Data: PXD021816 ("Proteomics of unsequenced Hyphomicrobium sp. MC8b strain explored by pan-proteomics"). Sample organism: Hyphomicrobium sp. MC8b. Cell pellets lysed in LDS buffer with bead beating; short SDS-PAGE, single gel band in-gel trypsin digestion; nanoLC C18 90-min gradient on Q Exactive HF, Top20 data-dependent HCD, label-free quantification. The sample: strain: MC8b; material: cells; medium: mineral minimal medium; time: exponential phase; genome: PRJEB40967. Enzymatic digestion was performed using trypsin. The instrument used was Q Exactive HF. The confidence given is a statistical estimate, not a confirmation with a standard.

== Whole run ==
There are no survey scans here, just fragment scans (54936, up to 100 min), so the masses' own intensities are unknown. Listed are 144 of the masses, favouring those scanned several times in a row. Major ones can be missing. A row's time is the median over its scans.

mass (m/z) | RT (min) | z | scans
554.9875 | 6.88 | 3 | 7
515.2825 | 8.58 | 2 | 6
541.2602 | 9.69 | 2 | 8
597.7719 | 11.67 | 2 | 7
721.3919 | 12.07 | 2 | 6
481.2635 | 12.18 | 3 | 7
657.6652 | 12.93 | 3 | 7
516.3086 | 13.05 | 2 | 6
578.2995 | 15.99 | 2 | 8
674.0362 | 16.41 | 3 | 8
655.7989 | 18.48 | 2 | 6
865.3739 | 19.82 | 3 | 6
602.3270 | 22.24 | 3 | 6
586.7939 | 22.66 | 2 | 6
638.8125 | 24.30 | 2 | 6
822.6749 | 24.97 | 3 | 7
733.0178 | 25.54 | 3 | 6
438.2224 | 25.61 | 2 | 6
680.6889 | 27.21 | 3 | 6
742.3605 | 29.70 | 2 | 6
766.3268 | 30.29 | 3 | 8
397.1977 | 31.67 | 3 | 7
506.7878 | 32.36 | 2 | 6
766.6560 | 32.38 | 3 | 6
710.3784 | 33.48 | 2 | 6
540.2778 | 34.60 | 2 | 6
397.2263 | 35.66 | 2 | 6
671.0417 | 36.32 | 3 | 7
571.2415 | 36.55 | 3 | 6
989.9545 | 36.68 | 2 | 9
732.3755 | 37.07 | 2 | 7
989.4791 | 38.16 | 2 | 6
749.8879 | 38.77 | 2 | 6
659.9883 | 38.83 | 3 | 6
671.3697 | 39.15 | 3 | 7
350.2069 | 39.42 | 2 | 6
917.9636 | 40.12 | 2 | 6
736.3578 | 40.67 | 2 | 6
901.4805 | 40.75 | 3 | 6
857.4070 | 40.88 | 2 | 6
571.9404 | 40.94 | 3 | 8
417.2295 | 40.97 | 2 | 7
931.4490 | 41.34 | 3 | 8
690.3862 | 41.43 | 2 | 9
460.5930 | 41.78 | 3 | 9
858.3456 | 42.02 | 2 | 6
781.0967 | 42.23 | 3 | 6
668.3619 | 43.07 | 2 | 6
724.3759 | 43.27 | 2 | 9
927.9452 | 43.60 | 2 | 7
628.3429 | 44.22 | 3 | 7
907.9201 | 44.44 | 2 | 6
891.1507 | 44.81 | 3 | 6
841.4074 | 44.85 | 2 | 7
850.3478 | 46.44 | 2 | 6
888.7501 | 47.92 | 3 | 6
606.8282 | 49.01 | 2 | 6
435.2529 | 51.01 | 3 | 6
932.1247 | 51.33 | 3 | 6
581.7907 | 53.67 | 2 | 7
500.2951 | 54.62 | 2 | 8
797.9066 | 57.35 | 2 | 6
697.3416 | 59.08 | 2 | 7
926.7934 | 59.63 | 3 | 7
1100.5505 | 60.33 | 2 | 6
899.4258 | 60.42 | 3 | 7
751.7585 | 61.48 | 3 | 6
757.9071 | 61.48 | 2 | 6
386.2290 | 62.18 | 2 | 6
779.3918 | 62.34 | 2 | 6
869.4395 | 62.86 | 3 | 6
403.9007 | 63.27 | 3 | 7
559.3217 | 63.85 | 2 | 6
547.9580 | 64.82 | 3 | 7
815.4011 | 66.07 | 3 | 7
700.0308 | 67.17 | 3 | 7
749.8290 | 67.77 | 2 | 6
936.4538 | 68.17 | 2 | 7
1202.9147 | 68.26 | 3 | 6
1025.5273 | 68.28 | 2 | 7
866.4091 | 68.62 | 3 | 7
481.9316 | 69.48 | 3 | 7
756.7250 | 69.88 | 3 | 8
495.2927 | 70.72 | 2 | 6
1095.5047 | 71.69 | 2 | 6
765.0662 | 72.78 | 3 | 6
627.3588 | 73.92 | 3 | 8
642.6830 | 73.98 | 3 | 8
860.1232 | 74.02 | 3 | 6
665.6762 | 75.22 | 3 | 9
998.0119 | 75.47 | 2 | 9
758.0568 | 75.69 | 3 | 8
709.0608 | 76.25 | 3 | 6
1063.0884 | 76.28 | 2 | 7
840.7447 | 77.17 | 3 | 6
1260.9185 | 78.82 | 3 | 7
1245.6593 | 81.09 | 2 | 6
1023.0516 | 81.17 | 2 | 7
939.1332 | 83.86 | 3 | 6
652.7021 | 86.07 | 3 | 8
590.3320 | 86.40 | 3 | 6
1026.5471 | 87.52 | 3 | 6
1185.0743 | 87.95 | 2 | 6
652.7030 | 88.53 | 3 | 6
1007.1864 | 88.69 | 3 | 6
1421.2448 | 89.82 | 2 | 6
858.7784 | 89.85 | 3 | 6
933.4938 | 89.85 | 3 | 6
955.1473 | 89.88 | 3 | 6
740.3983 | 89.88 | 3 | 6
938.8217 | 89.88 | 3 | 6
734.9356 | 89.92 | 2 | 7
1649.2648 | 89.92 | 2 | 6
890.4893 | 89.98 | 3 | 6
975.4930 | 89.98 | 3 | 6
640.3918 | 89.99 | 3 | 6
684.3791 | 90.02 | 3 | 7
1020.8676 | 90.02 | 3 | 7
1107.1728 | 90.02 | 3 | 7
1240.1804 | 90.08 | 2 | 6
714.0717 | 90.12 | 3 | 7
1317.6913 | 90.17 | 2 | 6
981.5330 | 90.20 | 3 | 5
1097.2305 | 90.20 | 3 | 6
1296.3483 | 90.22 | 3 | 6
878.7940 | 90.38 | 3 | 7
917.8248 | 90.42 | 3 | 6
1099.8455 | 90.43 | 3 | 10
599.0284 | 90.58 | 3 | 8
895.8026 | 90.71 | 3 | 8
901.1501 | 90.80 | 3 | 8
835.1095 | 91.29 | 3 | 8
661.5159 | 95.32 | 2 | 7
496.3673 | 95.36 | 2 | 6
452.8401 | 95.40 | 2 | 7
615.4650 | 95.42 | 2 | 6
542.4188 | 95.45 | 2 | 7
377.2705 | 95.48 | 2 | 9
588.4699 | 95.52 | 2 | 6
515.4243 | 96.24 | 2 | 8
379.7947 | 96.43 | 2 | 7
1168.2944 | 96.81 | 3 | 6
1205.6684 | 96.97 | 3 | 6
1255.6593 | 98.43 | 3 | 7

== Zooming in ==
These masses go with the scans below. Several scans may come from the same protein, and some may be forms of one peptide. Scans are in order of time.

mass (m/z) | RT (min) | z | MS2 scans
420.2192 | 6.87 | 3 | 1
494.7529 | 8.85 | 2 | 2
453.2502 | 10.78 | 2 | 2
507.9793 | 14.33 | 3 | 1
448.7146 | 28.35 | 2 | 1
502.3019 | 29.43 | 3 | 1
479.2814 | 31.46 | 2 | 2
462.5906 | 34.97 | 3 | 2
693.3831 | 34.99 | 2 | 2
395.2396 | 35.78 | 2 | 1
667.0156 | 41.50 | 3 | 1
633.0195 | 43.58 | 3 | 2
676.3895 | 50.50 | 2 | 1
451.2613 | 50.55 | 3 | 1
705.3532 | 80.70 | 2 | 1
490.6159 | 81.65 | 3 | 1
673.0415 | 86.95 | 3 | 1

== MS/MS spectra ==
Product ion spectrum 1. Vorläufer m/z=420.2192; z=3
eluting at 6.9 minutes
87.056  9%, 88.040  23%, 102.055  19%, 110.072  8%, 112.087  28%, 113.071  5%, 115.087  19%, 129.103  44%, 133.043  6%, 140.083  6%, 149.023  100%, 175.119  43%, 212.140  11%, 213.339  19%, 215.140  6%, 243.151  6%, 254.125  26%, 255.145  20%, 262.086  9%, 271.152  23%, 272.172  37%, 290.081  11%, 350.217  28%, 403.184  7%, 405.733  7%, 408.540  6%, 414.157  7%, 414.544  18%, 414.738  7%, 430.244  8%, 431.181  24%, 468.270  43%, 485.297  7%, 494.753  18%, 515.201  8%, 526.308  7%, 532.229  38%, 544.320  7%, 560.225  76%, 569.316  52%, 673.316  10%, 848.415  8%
Peak annotations:
87.056: a1
102.055: immonium E
112.087: immonium R-NH3
133.043: immonium C(cam)
175.119: y1
215.140: int. IT
243.151: y4^2+
254.125: b2-NH3
255.145: y2-NH3
262.086: int. C(+57.02)E-CO
271.152: b2
272.172: y2
290.081: int. C(+57.02)E
350.217: y6^2+
403.184: a3
405.733: y7-H2O^2+
414.157: b3-NH3
414.544: precursor-NH3^3+
414.738: y7^2+
431.181: b3
468.270: y4-NH3
485.297: y4
494.753: y8^2+
532.229: a4
560.225: b4
569.316: y5-NH3
673.316: b5
Possible identities:
1. NRC(+57.02)EITGRPR 0.99
From: Small ribosomal subunit protein uS14 (rpsN, A0A1I7NCR7, Hyphomicrobium facile)

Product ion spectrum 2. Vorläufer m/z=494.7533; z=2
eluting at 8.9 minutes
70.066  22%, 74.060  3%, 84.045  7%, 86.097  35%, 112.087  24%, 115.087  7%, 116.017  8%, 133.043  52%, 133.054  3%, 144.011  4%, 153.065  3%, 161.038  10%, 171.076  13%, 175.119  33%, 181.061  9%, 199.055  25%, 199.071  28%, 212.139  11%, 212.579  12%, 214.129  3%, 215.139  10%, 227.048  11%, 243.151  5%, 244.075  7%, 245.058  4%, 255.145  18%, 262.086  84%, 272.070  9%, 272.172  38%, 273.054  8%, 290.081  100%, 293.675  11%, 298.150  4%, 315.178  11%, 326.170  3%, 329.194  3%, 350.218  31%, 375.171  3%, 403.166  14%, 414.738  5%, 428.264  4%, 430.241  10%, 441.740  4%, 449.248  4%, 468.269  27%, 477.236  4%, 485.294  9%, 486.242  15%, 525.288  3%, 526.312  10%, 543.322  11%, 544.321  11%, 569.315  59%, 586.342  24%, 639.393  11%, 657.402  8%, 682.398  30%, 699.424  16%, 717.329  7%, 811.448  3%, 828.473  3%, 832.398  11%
Compared with scan 1, the neutral mass is about 270.14 Da lighter. Recurring here: that scan's y1, y2, y4, y4^2+, y6^2+ and y7^2+. Moved by the same mass: that scan's b4 to 290.081 (b2 here), b5 to 403.166 (b3 here).
Peak annotations:
70.066: immonium P
74.060: immonium T
84.045: immonium E-H2O
86.097: immonium L/I
112.087: immonium R-NH3
133.043: a1
175.119: y1
214.129: int. GR
215.139: int. IT
243.151: y4^2+
255.145: y2-NH3
262.086: a2
272.070: b2-H2O
272.172: y2
290.081: b2
293.675: y5^2+
315.178: int. TGR
350.218: y6^2+
375.171: a3
403.166: b3
414.738: y7^2+
428.264: int. ITGR
468.269: y4-NH3
485.294: y4
486.242: precursor-NH3^2+
569.315: y5-NH3
586.342: y5
682.398: y6-NH3
699.424: y6
717.329: b6
811.448: y7-NH3
828.473: y7
Possible identities:
1. C(+57.02)EITGRPR 0.99
From: Small ribosomal subunit protein uS14 (rpsN, A0A1I7NCR7, Hyphomicrobium facile)

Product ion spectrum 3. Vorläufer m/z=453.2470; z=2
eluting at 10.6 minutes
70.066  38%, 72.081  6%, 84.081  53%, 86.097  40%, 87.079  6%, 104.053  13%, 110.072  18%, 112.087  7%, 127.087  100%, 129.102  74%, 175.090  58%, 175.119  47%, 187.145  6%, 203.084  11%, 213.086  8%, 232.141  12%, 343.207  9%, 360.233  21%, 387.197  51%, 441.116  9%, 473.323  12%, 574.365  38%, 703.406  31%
Peak annotations:
84.081: immonium K-NH3
86.097: immonium L/I
104.053: immonium M
112.087: immonium R-NH3
175.090: a2
175.119: y1
203.084: b2
232.141: y2
343.207: y3-NH3
360.233: y3
473.323: y4
574.365: y5
703.406: y6
Possible identities:
1. AMETLKGR 0.99
From: CarD family transcriptional regulator (HYPDE_38968, N0B8U9, Hyphomicrobium denitrificans)

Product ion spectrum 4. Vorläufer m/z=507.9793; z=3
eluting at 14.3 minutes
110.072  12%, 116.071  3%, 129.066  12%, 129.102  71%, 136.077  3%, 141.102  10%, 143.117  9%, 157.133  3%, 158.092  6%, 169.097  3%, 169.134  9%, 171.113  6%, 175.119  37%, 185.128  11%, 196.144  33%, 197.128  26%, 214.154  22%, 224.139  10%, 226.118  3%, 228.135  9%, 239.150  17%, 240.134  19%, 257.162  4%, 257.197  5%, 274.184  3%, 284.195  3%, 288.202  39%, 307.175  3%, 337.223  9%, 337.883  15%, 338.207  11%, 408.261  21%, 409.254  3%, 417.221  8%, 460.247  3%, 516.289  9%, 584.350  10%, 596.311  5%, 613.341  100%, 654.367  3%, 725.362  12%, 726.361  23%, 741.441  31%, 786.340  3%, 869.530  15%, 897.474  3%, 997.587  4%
Peak annotations:
143.117: int. AV-CO
157.133: int. LA-CO
158.092: y1-NH3
169.134: int. PV-CO
171.113: int. AV
175.119: y1
185.128: int. LA
197.128: int. PV
214.154: a2
224.139: b2-H2O
228.135: int. VQ
257.162: int. QK
257.197: int. KK
284.195: int. LAV
307.175: y5^2+
337.223: b3-H2O
338.207: b3-NH3
408.261: b4-H2O
417.221: y3
516.289: y4
584.350: y10^2+
596.311: y5-NH3
613.341: y5
741.441: y6
869.530: y7
997.587: y8
Possible identities:
1. QLLAVQKKPVNQR 0.99
From: CarD family transcriptional regulator (HYPDE_38968, N0B8U9, Hyphomicrobium denitrificans)

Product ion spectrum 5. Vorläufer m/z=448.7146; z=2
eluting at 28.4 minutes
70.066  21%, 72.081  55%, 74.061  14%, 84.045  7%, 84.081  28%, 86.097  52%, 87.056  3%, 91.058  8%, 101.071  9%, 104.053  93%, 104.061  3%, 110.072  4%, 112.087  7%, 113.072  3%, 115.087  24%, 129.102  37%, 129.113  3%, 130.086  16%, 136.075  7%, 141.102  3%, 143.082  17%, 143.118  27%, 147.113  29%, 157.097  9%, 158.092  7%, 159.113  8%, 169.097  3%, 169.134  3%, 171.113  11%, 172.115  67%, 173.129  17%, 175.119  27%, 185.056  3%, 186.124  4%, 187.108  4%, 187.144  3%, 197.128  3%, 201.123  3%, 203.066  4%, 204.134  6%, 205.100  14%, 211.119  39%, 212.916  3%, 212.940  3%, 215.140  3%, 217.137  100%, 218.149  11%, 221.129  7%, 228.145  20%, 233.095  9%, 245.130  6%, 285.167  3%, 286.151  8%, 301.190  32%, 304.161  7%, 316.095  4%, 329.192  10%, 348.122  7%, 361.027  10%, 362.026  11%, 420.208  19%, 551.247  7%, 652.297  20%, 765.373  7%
Peak annotations:
74.061: immonium T
84.081: immonium K-NH3
86.097: immonium L/I
104.053: immonium M
129.102: y1-H2O
130.086: y1-NH3
147.113: y1
201.123: y2-NH3
217.137: a2
218.149: y2
245.130: b2
348.122: int. TMD
420.208: y4
551.247: y5
652.297: y6
765.373: y7
Possible identities:
1. MLTMDSAK 0.99
From: Tyrosine--tRNA ligase (tyrS, N0B8X8, Hyphomicrobium denitrificans)

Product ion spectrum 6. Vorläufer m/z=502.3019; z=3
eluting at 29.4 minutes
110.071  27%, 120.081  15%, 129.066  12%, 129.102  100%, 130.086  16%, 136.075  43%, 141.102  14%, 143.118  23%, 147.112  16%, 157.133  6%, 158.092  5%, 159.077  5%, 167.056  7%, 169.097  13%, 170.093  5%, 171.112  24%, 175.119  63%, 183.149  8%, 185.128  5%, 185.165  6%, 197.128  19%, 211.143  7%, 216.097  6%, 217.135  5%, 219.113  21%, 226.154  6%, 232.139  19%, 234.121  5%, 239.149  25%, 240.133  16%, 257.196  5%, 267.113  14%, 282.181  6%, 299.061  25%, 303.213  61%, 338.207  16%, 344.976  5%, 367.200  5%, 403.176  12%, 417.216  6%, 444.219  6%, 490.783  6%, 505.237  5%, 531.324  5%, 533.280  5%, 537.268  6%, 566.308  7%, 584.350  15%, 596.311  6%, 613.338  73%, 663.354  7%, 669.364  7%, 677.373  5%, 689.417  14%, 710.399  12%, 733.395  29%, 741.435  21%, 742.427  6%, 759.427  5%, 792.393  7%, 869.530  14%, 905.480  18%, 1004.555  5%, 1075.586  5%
Against scan 4, this peptide measures about 17.03 Da lighter. The peaks in common include scan 4's y1, y3, y5, y6, y7 and y10^2+.
Peak annotations:
158.092: y1-NH3
175.119: y1
197.128: a2
338.207: b3
417.216: y3
490.783: y8-NH3^2+
584.350: y10^2+
596.311: y5-NH3
613.338: y5
741.435: y6
869.530: y7
Possible identities:
1. (-17.03)-QLLAVQKKPVNQR 0.98
From: CarD family transcriptional regulator (HYPDE_38968, N0B8U9, Hyphomicrobium denitrificans)

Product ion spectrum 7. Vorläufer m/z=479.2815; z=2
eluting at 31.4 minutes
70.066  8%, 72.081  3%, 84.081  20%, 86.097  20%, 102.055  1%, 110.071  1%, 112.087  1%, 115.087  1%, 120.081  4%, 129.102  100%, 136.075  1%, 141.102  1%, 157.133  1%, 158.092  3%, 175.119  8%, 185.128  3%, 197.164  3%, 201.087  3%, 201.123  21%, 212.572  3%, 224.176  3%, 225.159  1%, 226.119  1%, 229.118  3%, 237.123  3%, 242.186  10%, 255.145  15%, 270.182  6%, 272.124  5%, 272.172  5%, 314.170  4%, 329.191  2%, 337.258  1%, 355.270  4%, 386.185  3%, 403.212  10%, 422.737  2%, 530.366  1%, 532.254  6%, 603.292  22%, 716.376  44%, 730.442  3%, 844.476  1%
Peak annotations:
70.066: immonium P
84.081: immonium K-NH3
86.097: immonium L/I
102.055: immonium E
112.087: immonium R-NH3
157.133: int. LA-CO
158.092: y1-NH3
175.119: y1
185.128: int. LA
201.087: int. AE
224.176: b2-H2O
225.159: b2-NH3
242.186: b2
255.145: y2-NH3
272.172: y2
314.170: int. LAE
337.258: b3-H2O
355.270: b3
386.185: y3-NH3
403.212: y3
422.737: y7^2+
532.254: y4
603.292: y5
716.376: y6
844.476: y7
Possible identities:
1. LKLAEMPR 0.99
From: Small ribosomal subunit protein uS14 (rpsN, A0A1I7NCR7, Hyphomicrobium facile)

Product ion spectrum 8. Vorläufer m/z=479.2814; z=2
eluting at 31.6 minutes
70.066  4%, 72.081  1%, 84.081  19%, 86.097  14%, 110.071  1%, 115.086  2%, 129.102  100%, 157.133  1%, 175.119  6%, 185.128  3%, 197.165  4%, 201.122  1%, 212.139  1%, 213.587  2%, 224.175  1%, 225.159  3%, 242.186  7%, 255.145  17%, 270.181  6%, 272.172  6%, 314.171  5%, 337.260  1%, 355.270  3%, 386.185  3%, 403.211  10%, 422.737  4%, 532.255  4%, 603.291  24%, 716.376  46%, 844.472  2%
Same precursor as scan 7 and at about the same time. Shared peaks include that scan's y1, y2, y3, y4, y5, y6, y7 and y7^2+.
Peak annotations:
70.066: immonium P
84.081: immonium K-NH3
86.097: immonium L/I
157.133: int. LA-CO
175.119: y1
185.128: int. LA
224.175: b2-H2O
225.159: b2-NH3
242.186: b2
255.145: y2-NH3
272.172: y2
314.171: int. LAE
337.260: b3-H2O
355.270: b3
386.185: y3-NH3
403.211: y3
422.737: y7^2+
532.255: y4
603.291: y5
716.376: y6
844.472: y7
Possible identities:
1. LKLAEMPR 0.99
From: Small ribosomal subunit protein uS14 (rpsN, A0A1I7NCR7, Hyphomicrobium facile)

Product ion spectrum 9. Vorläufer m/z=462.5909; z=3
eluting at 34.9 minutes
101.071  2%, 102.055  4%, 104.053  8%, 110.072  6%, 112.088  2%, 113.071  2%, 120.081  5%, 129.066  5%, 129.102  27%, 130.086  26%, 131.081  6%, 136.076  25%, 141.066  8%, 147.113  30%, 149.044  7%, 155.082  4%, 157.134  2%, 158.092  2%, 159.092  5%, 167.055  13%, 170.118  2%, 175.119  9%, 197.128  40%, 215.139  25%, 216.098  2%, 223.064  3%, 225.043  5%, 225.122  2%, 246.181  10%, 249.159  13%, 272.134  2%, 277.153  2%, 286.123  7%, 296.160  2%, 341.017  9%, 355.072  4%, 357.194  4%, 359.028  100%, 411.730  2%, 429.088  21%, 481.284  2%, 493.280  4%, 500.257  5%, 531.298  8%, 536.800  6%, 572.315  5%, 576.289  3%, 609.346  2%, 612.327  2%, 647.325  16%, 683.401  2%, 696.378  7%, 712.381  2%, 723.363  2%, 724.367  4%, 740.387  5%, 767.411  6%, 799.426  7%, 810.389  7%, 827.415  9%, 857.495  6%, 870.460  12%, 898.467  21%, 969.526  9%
Peak annotations:
101.071: immonium Q
102.055: a1
104.053: immonium M
112.088: immonium R-NH3
129.102: y1-H2O
130.086: y1-NH3
147.113: y1
215.139: a2
225.122: b2-H2O
246.181: y2
286.123: int. PGM
296.160: b3-H2O
493.280: y9^2+
531.298: y5
536.800: y10^2+
572.315: y11^2+
724.367: b7-H2O
857.495: y8
Possible identities:
1. ELASQGRIPGMVK 0.99
From: Small ribosomal subunit protein uS14 (rpsN, A0A1I7NCR7, Hyphomicrobium facile)

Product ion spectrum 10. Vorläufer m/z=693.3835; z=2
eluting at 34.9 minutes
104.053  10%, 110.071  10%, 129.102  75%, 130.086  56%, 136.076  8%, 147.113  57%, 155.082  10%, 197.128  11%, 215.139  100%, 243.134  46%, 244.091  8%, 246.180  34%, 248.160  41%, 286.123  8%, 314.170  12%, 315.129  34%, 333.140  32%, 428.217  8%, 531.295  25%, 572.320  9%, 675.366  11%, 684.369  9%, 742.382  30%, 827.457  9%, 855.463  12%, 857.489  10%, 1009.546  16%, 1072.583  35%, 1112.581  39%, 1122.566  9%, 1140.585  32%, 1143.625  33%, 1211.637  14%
Same neutral mass as scan 9, in a different charge state and at about the same time. Shared peaks include scan 9's y1, y2, y5, y8 and y11^2+.
Peak annotations:
104.053: immonium M
129.102: y1-H2O
130.086: y1-NH3
147.113: y1
155.082: int. PG
215.139: a2
243.134: b2
246.180: y2
286.123: int. PGM
314.170: b3
531.295: y5
572.320: y11^2+
684.369: precursor-H2O^2+
742.382: b7
855.463: b8
857.489: y8
1009.546: b10
1072.583: y10
1112.581: a11
1122.566: b11-H2O
1140.585: b11
1143.625: y11
Possible identities:
1. ELASQGRIPGMVK 0.99
From: Small ribosomal subunit protein uS14 (rpsN, A0A1I7NCR7, Hyphomicrobium facile)

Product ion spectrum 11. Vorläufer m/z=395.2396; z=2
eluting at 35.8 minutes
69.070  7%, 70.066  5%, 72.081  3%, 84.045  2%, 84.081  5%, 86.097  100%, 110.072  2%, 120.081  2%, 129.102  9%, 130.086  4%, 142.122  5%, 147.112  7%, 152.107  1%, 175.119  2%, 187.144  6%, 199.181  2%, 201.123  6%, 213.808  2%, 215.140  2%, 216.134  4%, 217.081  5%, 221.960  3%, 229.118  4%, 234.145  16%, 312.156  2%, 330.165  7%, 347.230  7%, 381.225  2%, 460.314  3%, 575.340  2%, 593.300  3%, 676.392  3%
Peak annotations:
84.081: immonium K-NH3
86.097: immonium L/I
129.102: y1-H2O
130.086: y1-NH3
147.112: y1
187.144: a2
201.123: int. LS
215.140: b2
216.134: y2-H2O
217.081: int. TD
229.118: int. DI
234.145: y2
312.156: b3-H2O
330.165: b3
347.230: y3
460.314: y4
575.340: y5
676.392: y6
Possible identities:
1. ITDILSK 0.99
From: CarD family transcriptional regulator (HYPDE_38968, N0B8U9, Hyphomicrobium denitrificans)

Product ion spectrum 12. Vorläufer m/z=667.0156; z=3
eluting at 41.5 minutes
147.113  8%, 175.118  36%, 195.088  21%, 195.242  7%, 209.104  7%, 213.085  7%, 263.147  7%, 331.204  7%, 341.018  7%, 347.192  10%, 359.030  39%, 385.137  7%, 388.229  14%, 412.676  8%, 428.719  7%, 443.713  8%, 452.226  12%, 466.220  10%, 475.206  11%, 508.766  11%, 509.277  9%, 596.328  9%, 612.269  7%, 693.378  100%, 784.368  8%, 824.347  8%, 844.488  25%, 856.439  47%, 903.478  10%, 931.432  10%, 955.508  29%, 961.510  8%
Peak annotations:
175.118: y1
195.088: b2
209.104: int. AH
263.147: y5^2+
331.204: y3
347.192: y7^2+
388.229: y4
428.719: y8^2+
466.220: b8^2+
596.328: y6
693.378: y7
784.368: b7
856.439: y8
931.432: b8
955.508: y9
Possible identities:
1. HGFKANEFIVYPAHGVGR 0.99
From: CarD family transcriptional regulator (HYPDE_38968, N0B8U9, Hyphomicrobium denitrificans)

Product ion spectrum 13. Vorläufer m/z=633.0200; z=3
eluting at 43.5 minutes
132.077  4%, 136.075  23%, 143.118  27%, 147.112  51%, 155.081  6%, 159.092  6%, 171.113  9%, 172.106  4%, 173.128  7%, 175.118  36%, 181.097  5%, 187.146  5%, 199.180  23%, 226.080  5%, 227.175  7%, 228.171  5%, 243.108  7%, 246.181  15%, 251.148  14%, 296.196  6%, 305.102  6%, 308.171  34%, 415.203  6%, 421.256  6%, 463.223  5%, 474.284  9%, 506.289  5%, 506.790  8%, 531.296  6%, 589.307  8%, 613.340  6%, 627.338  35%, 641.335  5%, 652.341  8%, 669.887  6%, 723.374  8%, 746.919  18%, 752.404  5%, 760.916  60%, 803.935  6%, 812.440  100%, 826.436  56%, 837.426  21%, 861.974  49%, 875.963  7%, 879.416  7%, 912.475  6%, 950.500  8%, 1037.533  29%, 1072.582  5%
Relative to scan 10, the neutral mass is about 511.29 Da heavier. Recurring here: that scan's y1, y2, y5 and y10.
Peak annotations:
147.112: y1
226.080: b2-NH3
228.171: y2-H2O
243.108: b2
246.181: y2
531.296: y5
613.340: a5
627.338: b11^2+
641.335: b5
752.404: b14-NH3^2+
760.916: b14^2+
826.436: b15^2+
875.963: b16^2+
1072.582: y10
Possible identities:
1. NQLRELASQGRIPGMVK 0.99
From: Small ribosomal subunit protein uS14 (rpsN, A0A1I7NCR7, Hyphomicrobium facile)

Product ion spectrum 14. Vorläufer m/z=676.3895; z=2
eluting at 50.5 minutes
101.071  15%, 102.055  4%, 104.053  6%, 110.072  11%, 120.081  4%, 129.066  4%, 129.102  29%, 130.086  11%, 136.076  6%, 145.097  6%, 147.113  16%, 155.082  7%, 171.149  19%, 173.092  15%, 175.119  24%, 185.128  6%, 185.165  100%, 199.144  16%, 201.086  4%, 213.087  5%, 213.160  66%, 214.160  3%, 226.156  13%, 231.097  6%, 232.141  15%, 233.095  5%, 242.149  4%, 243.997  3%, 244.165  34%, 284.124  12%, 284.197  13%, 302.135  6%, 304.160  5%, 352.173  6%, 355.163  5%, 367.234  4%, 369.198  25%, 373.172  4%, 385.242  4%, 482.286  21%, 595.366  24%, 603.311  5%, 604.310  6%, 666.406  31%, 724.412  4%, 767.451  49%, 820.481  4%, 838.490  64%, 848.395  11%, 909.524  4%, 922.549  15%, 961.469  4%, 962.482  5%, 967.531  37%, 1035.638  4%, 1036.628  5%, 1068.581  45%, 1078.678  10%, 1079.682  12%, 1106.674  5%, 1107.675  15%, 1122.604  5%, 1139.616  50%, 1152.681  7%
Peak annotations:
102.055: immonium E
110.072: immonium H
145.097: int. AT-CO
155.082: int. AT-H2O
173.092: int. AT
175.119: y1
185.128: int. LA
185.165: a2
201.086: int. EA
213.087: int. TE-H2O
213.160: b2
231.097: int. TE
232.141: y2
284.124: int. ATE-H2O
284.197: b3
302.135: int. ATE
352.173: y3-NH3
367.234: b4-H2O
369.198: y3
373.172: int. ATEA
385.242: b4
482.286: y4
595.366: y5
666.406: y6
767.451: y7
820.481: y8-H2O
838.490: y8
967.531: y9
1068.581: y10
1139.616: y11
Possible identities:
1. VLATEATALLHGR 0.99
From: a variant or close relative of Tyrosine--tRNA ligase (tyrS, N0B8X8, Hyphomicrobium denitrificans)

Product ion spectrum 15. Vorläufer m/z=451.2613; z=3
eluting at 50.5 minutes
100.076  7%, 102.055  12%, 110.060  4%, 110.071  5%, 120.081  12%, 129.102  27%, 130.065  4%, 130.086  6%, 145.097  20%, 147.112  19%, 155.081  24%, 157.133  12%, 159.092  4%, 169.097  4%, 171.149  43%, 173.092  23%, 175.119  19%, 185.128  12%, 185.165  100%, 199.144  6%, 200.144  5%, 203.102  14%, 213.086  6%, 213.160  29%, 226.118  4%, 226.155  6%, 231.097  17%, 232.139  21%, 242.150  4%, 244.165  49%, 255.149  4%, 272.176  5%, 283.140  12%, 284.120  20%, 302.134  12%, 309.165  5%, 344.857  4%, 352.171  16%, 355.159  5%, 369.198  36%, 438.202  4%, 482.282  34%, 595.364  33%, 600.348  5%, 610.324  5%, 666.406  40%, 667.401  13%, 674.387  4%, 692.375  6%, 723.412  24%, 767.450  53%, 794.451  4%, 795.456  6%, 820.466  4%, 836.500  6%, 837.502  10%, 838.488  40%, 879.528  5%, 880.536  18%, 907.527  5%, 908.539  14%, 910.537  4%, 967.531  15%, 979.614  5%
The same neutral mass as scan 14, in a different charge state and at about the same time. Recurring here: scan 14's y2, y3, y4, y5, y6, y7, y8 and y9.
Peak annotations:
102.055: immonium E
110.071: immonium H
145.097: int. AT-CO
155.081: int. AT-H2O
157.133: int. LA-CO
173.092: int. AT
175.119: y1
185.128: int. LA
185.165: a2
203.102: int. TE-CO
213.086: int. TE-H2O
213.160: b2
231.097: int. TE
232.139: y2
302.134: int. ATE
352.171: y3-NH3
369.198: y3
482.282: y4
595.364: y5
666.406: y6
767.450: y7
838.488: y8
967.531: y9
Possible identities:
1. VLATEATALLHGR 0.99
From: a variant or close relative of Tyrosine--tRNA ligase (tyrS, N0B8X8, Hyphomicrobium denitrificans)

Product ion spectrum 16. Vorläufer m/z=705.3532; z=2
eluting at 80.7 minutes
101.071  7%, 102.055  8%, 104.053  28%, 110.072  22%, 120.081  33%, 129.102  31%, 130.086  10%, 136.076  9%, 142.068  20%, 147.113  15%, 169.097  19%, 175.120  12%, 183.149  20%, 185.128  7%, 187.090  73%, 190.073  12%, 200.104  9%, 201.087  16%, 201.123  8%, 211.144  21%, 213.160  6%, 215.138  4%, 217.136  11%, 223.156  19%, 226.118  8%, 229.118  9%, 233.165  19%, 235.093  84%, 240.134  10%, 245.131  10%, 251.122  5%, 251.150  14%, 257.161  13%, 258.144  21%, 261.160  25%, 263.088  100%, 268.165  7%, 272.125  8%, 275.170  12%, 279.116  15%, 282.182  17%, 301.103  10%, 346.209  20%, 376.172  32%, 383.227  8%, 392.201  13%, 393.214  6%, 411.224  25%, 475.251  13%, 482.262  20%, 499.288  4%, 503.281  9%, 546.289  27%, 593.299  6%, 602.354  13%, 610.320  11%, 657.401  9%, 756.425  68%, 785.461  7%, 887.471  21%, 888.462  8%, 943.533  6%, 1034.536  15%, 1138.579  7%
Peak annotations:
101.071: immonium Q
102.055: immonium E
104.053: immonium M
120.081: immonium F
129.102: y1-H2O
130.086: y1-NH3
147.113: y1
183.149: int. PL-CO
185.128: int. LA
200.104: int. AQ
201.087: int. AE
211.144: int. PL
217.136: int. MI-CO
233.165: int. IF-CO
235.093: a2
245.131: int. MI
251.122: int. FM-CO
257.161: y2-H2O
258.144: y2-NH3
261.160: int. IF
263.088: b2
272.125: int. AEA
275.170: y2
279.116: int. FM
282.182: int. PLA
346.209: y3
376.172: b3
392.201: int. MIF
411.224: int. PLAE
475.251: y4
482.262: int. PLAEA
546.289: y5
610.320: int. PLAEAQ
756.425: y7
887.471: y8
1034.536: y9
Possible identities:
1. MMIFMPLAEAQK 0.99
From: Lipoprotein-releasing system permease protein (SAMN04488557_2048, A0A1I7NG13, Hyphomicrobium facile)

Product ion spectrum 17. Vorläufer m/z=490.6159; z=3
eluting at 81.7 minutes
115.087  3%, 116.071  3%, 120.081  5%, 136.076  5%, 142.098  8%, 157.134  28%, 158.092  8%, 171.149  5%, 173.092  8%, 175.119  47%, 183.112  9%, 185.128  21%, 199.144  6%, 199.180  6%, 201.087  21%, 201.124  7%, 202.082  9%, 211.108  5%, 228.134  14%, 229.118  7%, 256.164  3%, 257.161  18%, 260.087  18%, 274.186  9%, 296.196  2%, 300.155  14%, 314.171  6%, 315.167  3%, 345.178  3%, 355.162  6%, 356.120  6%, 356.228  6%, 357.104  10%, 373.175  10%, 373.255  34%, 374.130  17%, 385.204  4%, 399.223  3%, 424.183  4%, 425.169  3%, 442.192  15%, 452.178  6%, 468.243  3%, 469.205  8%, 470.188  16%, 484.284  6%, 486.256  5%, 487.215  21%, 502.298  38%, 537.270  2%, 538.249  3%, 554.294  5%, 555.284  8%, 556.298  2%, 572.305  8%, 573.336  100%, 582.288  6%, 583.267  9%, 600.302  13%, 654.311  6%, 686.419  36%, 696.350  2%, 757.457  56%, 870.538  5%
Peak annotations:
157.134: int. IA-CO
158.092: y1-NH3
171.149: int. VV-CO
173.092: int. AE-CO
175.119: y1
185.128: int. IA
199.144: int. VV
201.087: int. AE
201.124: int. DL-CO
202.082: int. NS
211.108: b2-NH3
228.134: b2
229.118: int. DL
256.164: int. AIA
257.161: y2-NH3
260.087: int. SGD
274.186: y2
300.155: int. AEV
314.171: int. IAE
315.167: b3
355.162: b4-NH3
356.228: y3-NH3
373.255: y3
374.130: int. NSGD
399.223: int. GDLI
469.205: b5-H2O
470.188: b5-NH3
484.284: y4-H2O
487.215: b5
502.298: y4
572.305: a6
573.336: y5
582.288: b6-H2O
583.267: b6-NH3
600.302: b6
686.419: y6
696.350: b7-NH3
757.457: y7
870.538: y8
Possible identities:
1. INSGDLIAIAEVVR 0.99
From: a variant or close relative of CarD family transcriptional regulator (HYPDE_38968, N0B8U9, Hyphomicrobium denitrificans)

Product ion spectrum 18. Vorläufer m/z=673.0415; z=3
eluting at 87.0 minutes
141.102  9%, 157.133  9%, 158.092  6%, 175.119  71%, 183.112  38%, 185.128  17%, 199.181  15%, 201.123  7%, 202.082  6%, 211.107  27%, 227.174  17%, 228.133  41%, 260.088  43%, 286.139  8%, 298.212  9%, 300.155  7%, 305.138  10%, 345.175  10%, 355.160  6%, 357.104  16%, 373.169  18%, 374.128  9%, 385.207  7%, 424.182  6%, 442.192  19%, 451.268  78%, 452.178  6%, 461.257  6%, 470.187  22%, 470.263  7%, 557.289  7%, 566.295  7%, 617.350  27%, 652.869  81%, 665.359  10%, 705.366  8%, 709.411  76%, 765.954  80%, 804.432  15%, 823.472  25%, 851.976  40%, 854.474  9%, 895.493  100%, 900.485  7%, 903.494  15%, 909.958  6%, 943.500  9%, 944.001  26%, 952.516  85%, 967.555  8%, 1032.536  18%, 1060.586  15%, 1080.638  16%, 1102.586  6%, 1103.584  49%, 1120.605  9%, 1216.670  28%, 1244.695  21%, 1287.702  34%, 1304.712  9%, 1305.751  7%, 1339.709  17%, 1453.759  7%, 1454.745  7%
Relative to scan 17, the neutral mass is about 547.28 Da heavier. Shared peaks include scan 17's b2 and y1. Shifted by that mass: that scan's y5 to 1120.605 (y9 here).
Peak annotations:
157.133: int. IA-CO
158.092: y1-NH3
175.119: y1
185.128: int. IA
199.181: int. LI-CO
202.082: int. NS
211.107: b2-NH3
227.174: int. LI
228.133: b2
260.088: int. SGD
286.139: int. GDL
298.212: int. LIA
300.155: int. AEV
355.160: b4-NH3
373.169: int. SGDL
374.128: int. NSGD
385.207: int. AIAE
451.268: y3
470.187: b5-NH3
566.295: y4
617.350: y10^2+
652.869: y11^2+
705.366: y5-NH3
709.411: y12^2+
765.954: y13^2+
804.432: y6-NH3
823.472: y14^2+
851.976: y15^2+
895.493: y16^2+
943.500: y17-H2O^2+
944.001: y17-NH3^2+
952.516: y17^2+
1032.536: y8-NH3
1103.584: y9-NH3
1120.605: y9
1216.670: y10-NH3
1287.702: y11-NH3
Possible identities:
1. INSGDLIAIAEVVRDLYR 0.99
From: a variant or close relative of CarD family transcriptional regulator (HYPDE_38968, N0B8U9, Hyphomicrobium denitrificans)

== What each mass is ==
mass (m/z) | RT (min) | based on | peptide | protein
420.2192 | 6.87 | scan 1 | NRC(+57.02)EITGRPR | rpsN
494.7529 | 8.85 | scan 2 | C(+57.02)EITGRPR | rpsN
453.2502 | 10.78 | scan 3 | AMETLKGR | CarD family transcriptional regulator (N0B8U9)
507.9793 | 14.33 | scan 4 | QLLAVQKKPVNQR | CarD family transcriptional regulator (N0B8U9)
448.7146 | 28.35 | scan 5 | MLTMDSAK | tyrS
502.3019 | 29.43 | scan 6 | (-17.03)-QLLAVQKKPVNQR | CarD family transcriptional regulator (N0B8U9)
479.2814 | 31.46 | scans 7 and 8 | LKLAEMPR | rpsN
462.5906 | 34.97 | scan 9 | ELASQGRIPGMVK | rpsN
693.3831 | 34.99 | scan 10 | ELASQGRIPGMVK | rpsN
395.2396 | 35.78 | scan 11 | ITDILSK | CarD family transcriptional regulator (N0B8U9)
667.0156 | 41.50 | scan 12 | HGFKANEFIVYPAHGVGR | CarD family transcriptional regulator (N0B8U9)
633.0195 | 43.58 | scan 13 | NQLRELASQGRIPGMVK | rpsN
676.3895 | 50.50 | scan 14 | VLATEATALLHGR | a variant or close relative of tyrS
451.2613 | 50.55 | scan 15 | VLATEATALLHGR | a variant or close relative of tyrS
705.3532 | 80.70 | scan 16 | MMIFMPLAEAQK | Lipoprotein-releasing system permease protein (A0A1I7NG13)
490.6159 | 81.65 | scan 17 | INSGDLIAIAEVVR | a variant or close relative of CarD family transcriptional regulator (N0B8U9)
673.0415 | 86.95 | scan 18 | INSGDLIAIAEVVRDLYR | a variant or close relative of CarD family transcriptional regulator (N0B8U9)

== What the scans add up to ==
- Scans 1, 2, 7, 8, 9, 10 and 13: 5 peptides of Small ribosomal subunit protein uS14 (rpsN, A0A1I7NCR7, Hyphomicrobium facile). These scans cover residues 46-53, 62-71 and 82-98 of its 101 residues.
- Scans 3, 4, 6, 11, 12, 17 and 18: 6 peptides of CarD family transcriptional regulator (HYPDE_38968, N0B8U9, Hyphomicrobium denitrificans) or of its close relatives.
- Scans 5, 14 and 15: 2 peptides of Tyrosine--tRNA ligase (tyrS, N0B8X8, Hyphomicrobium denitrificans) or of its close relatives.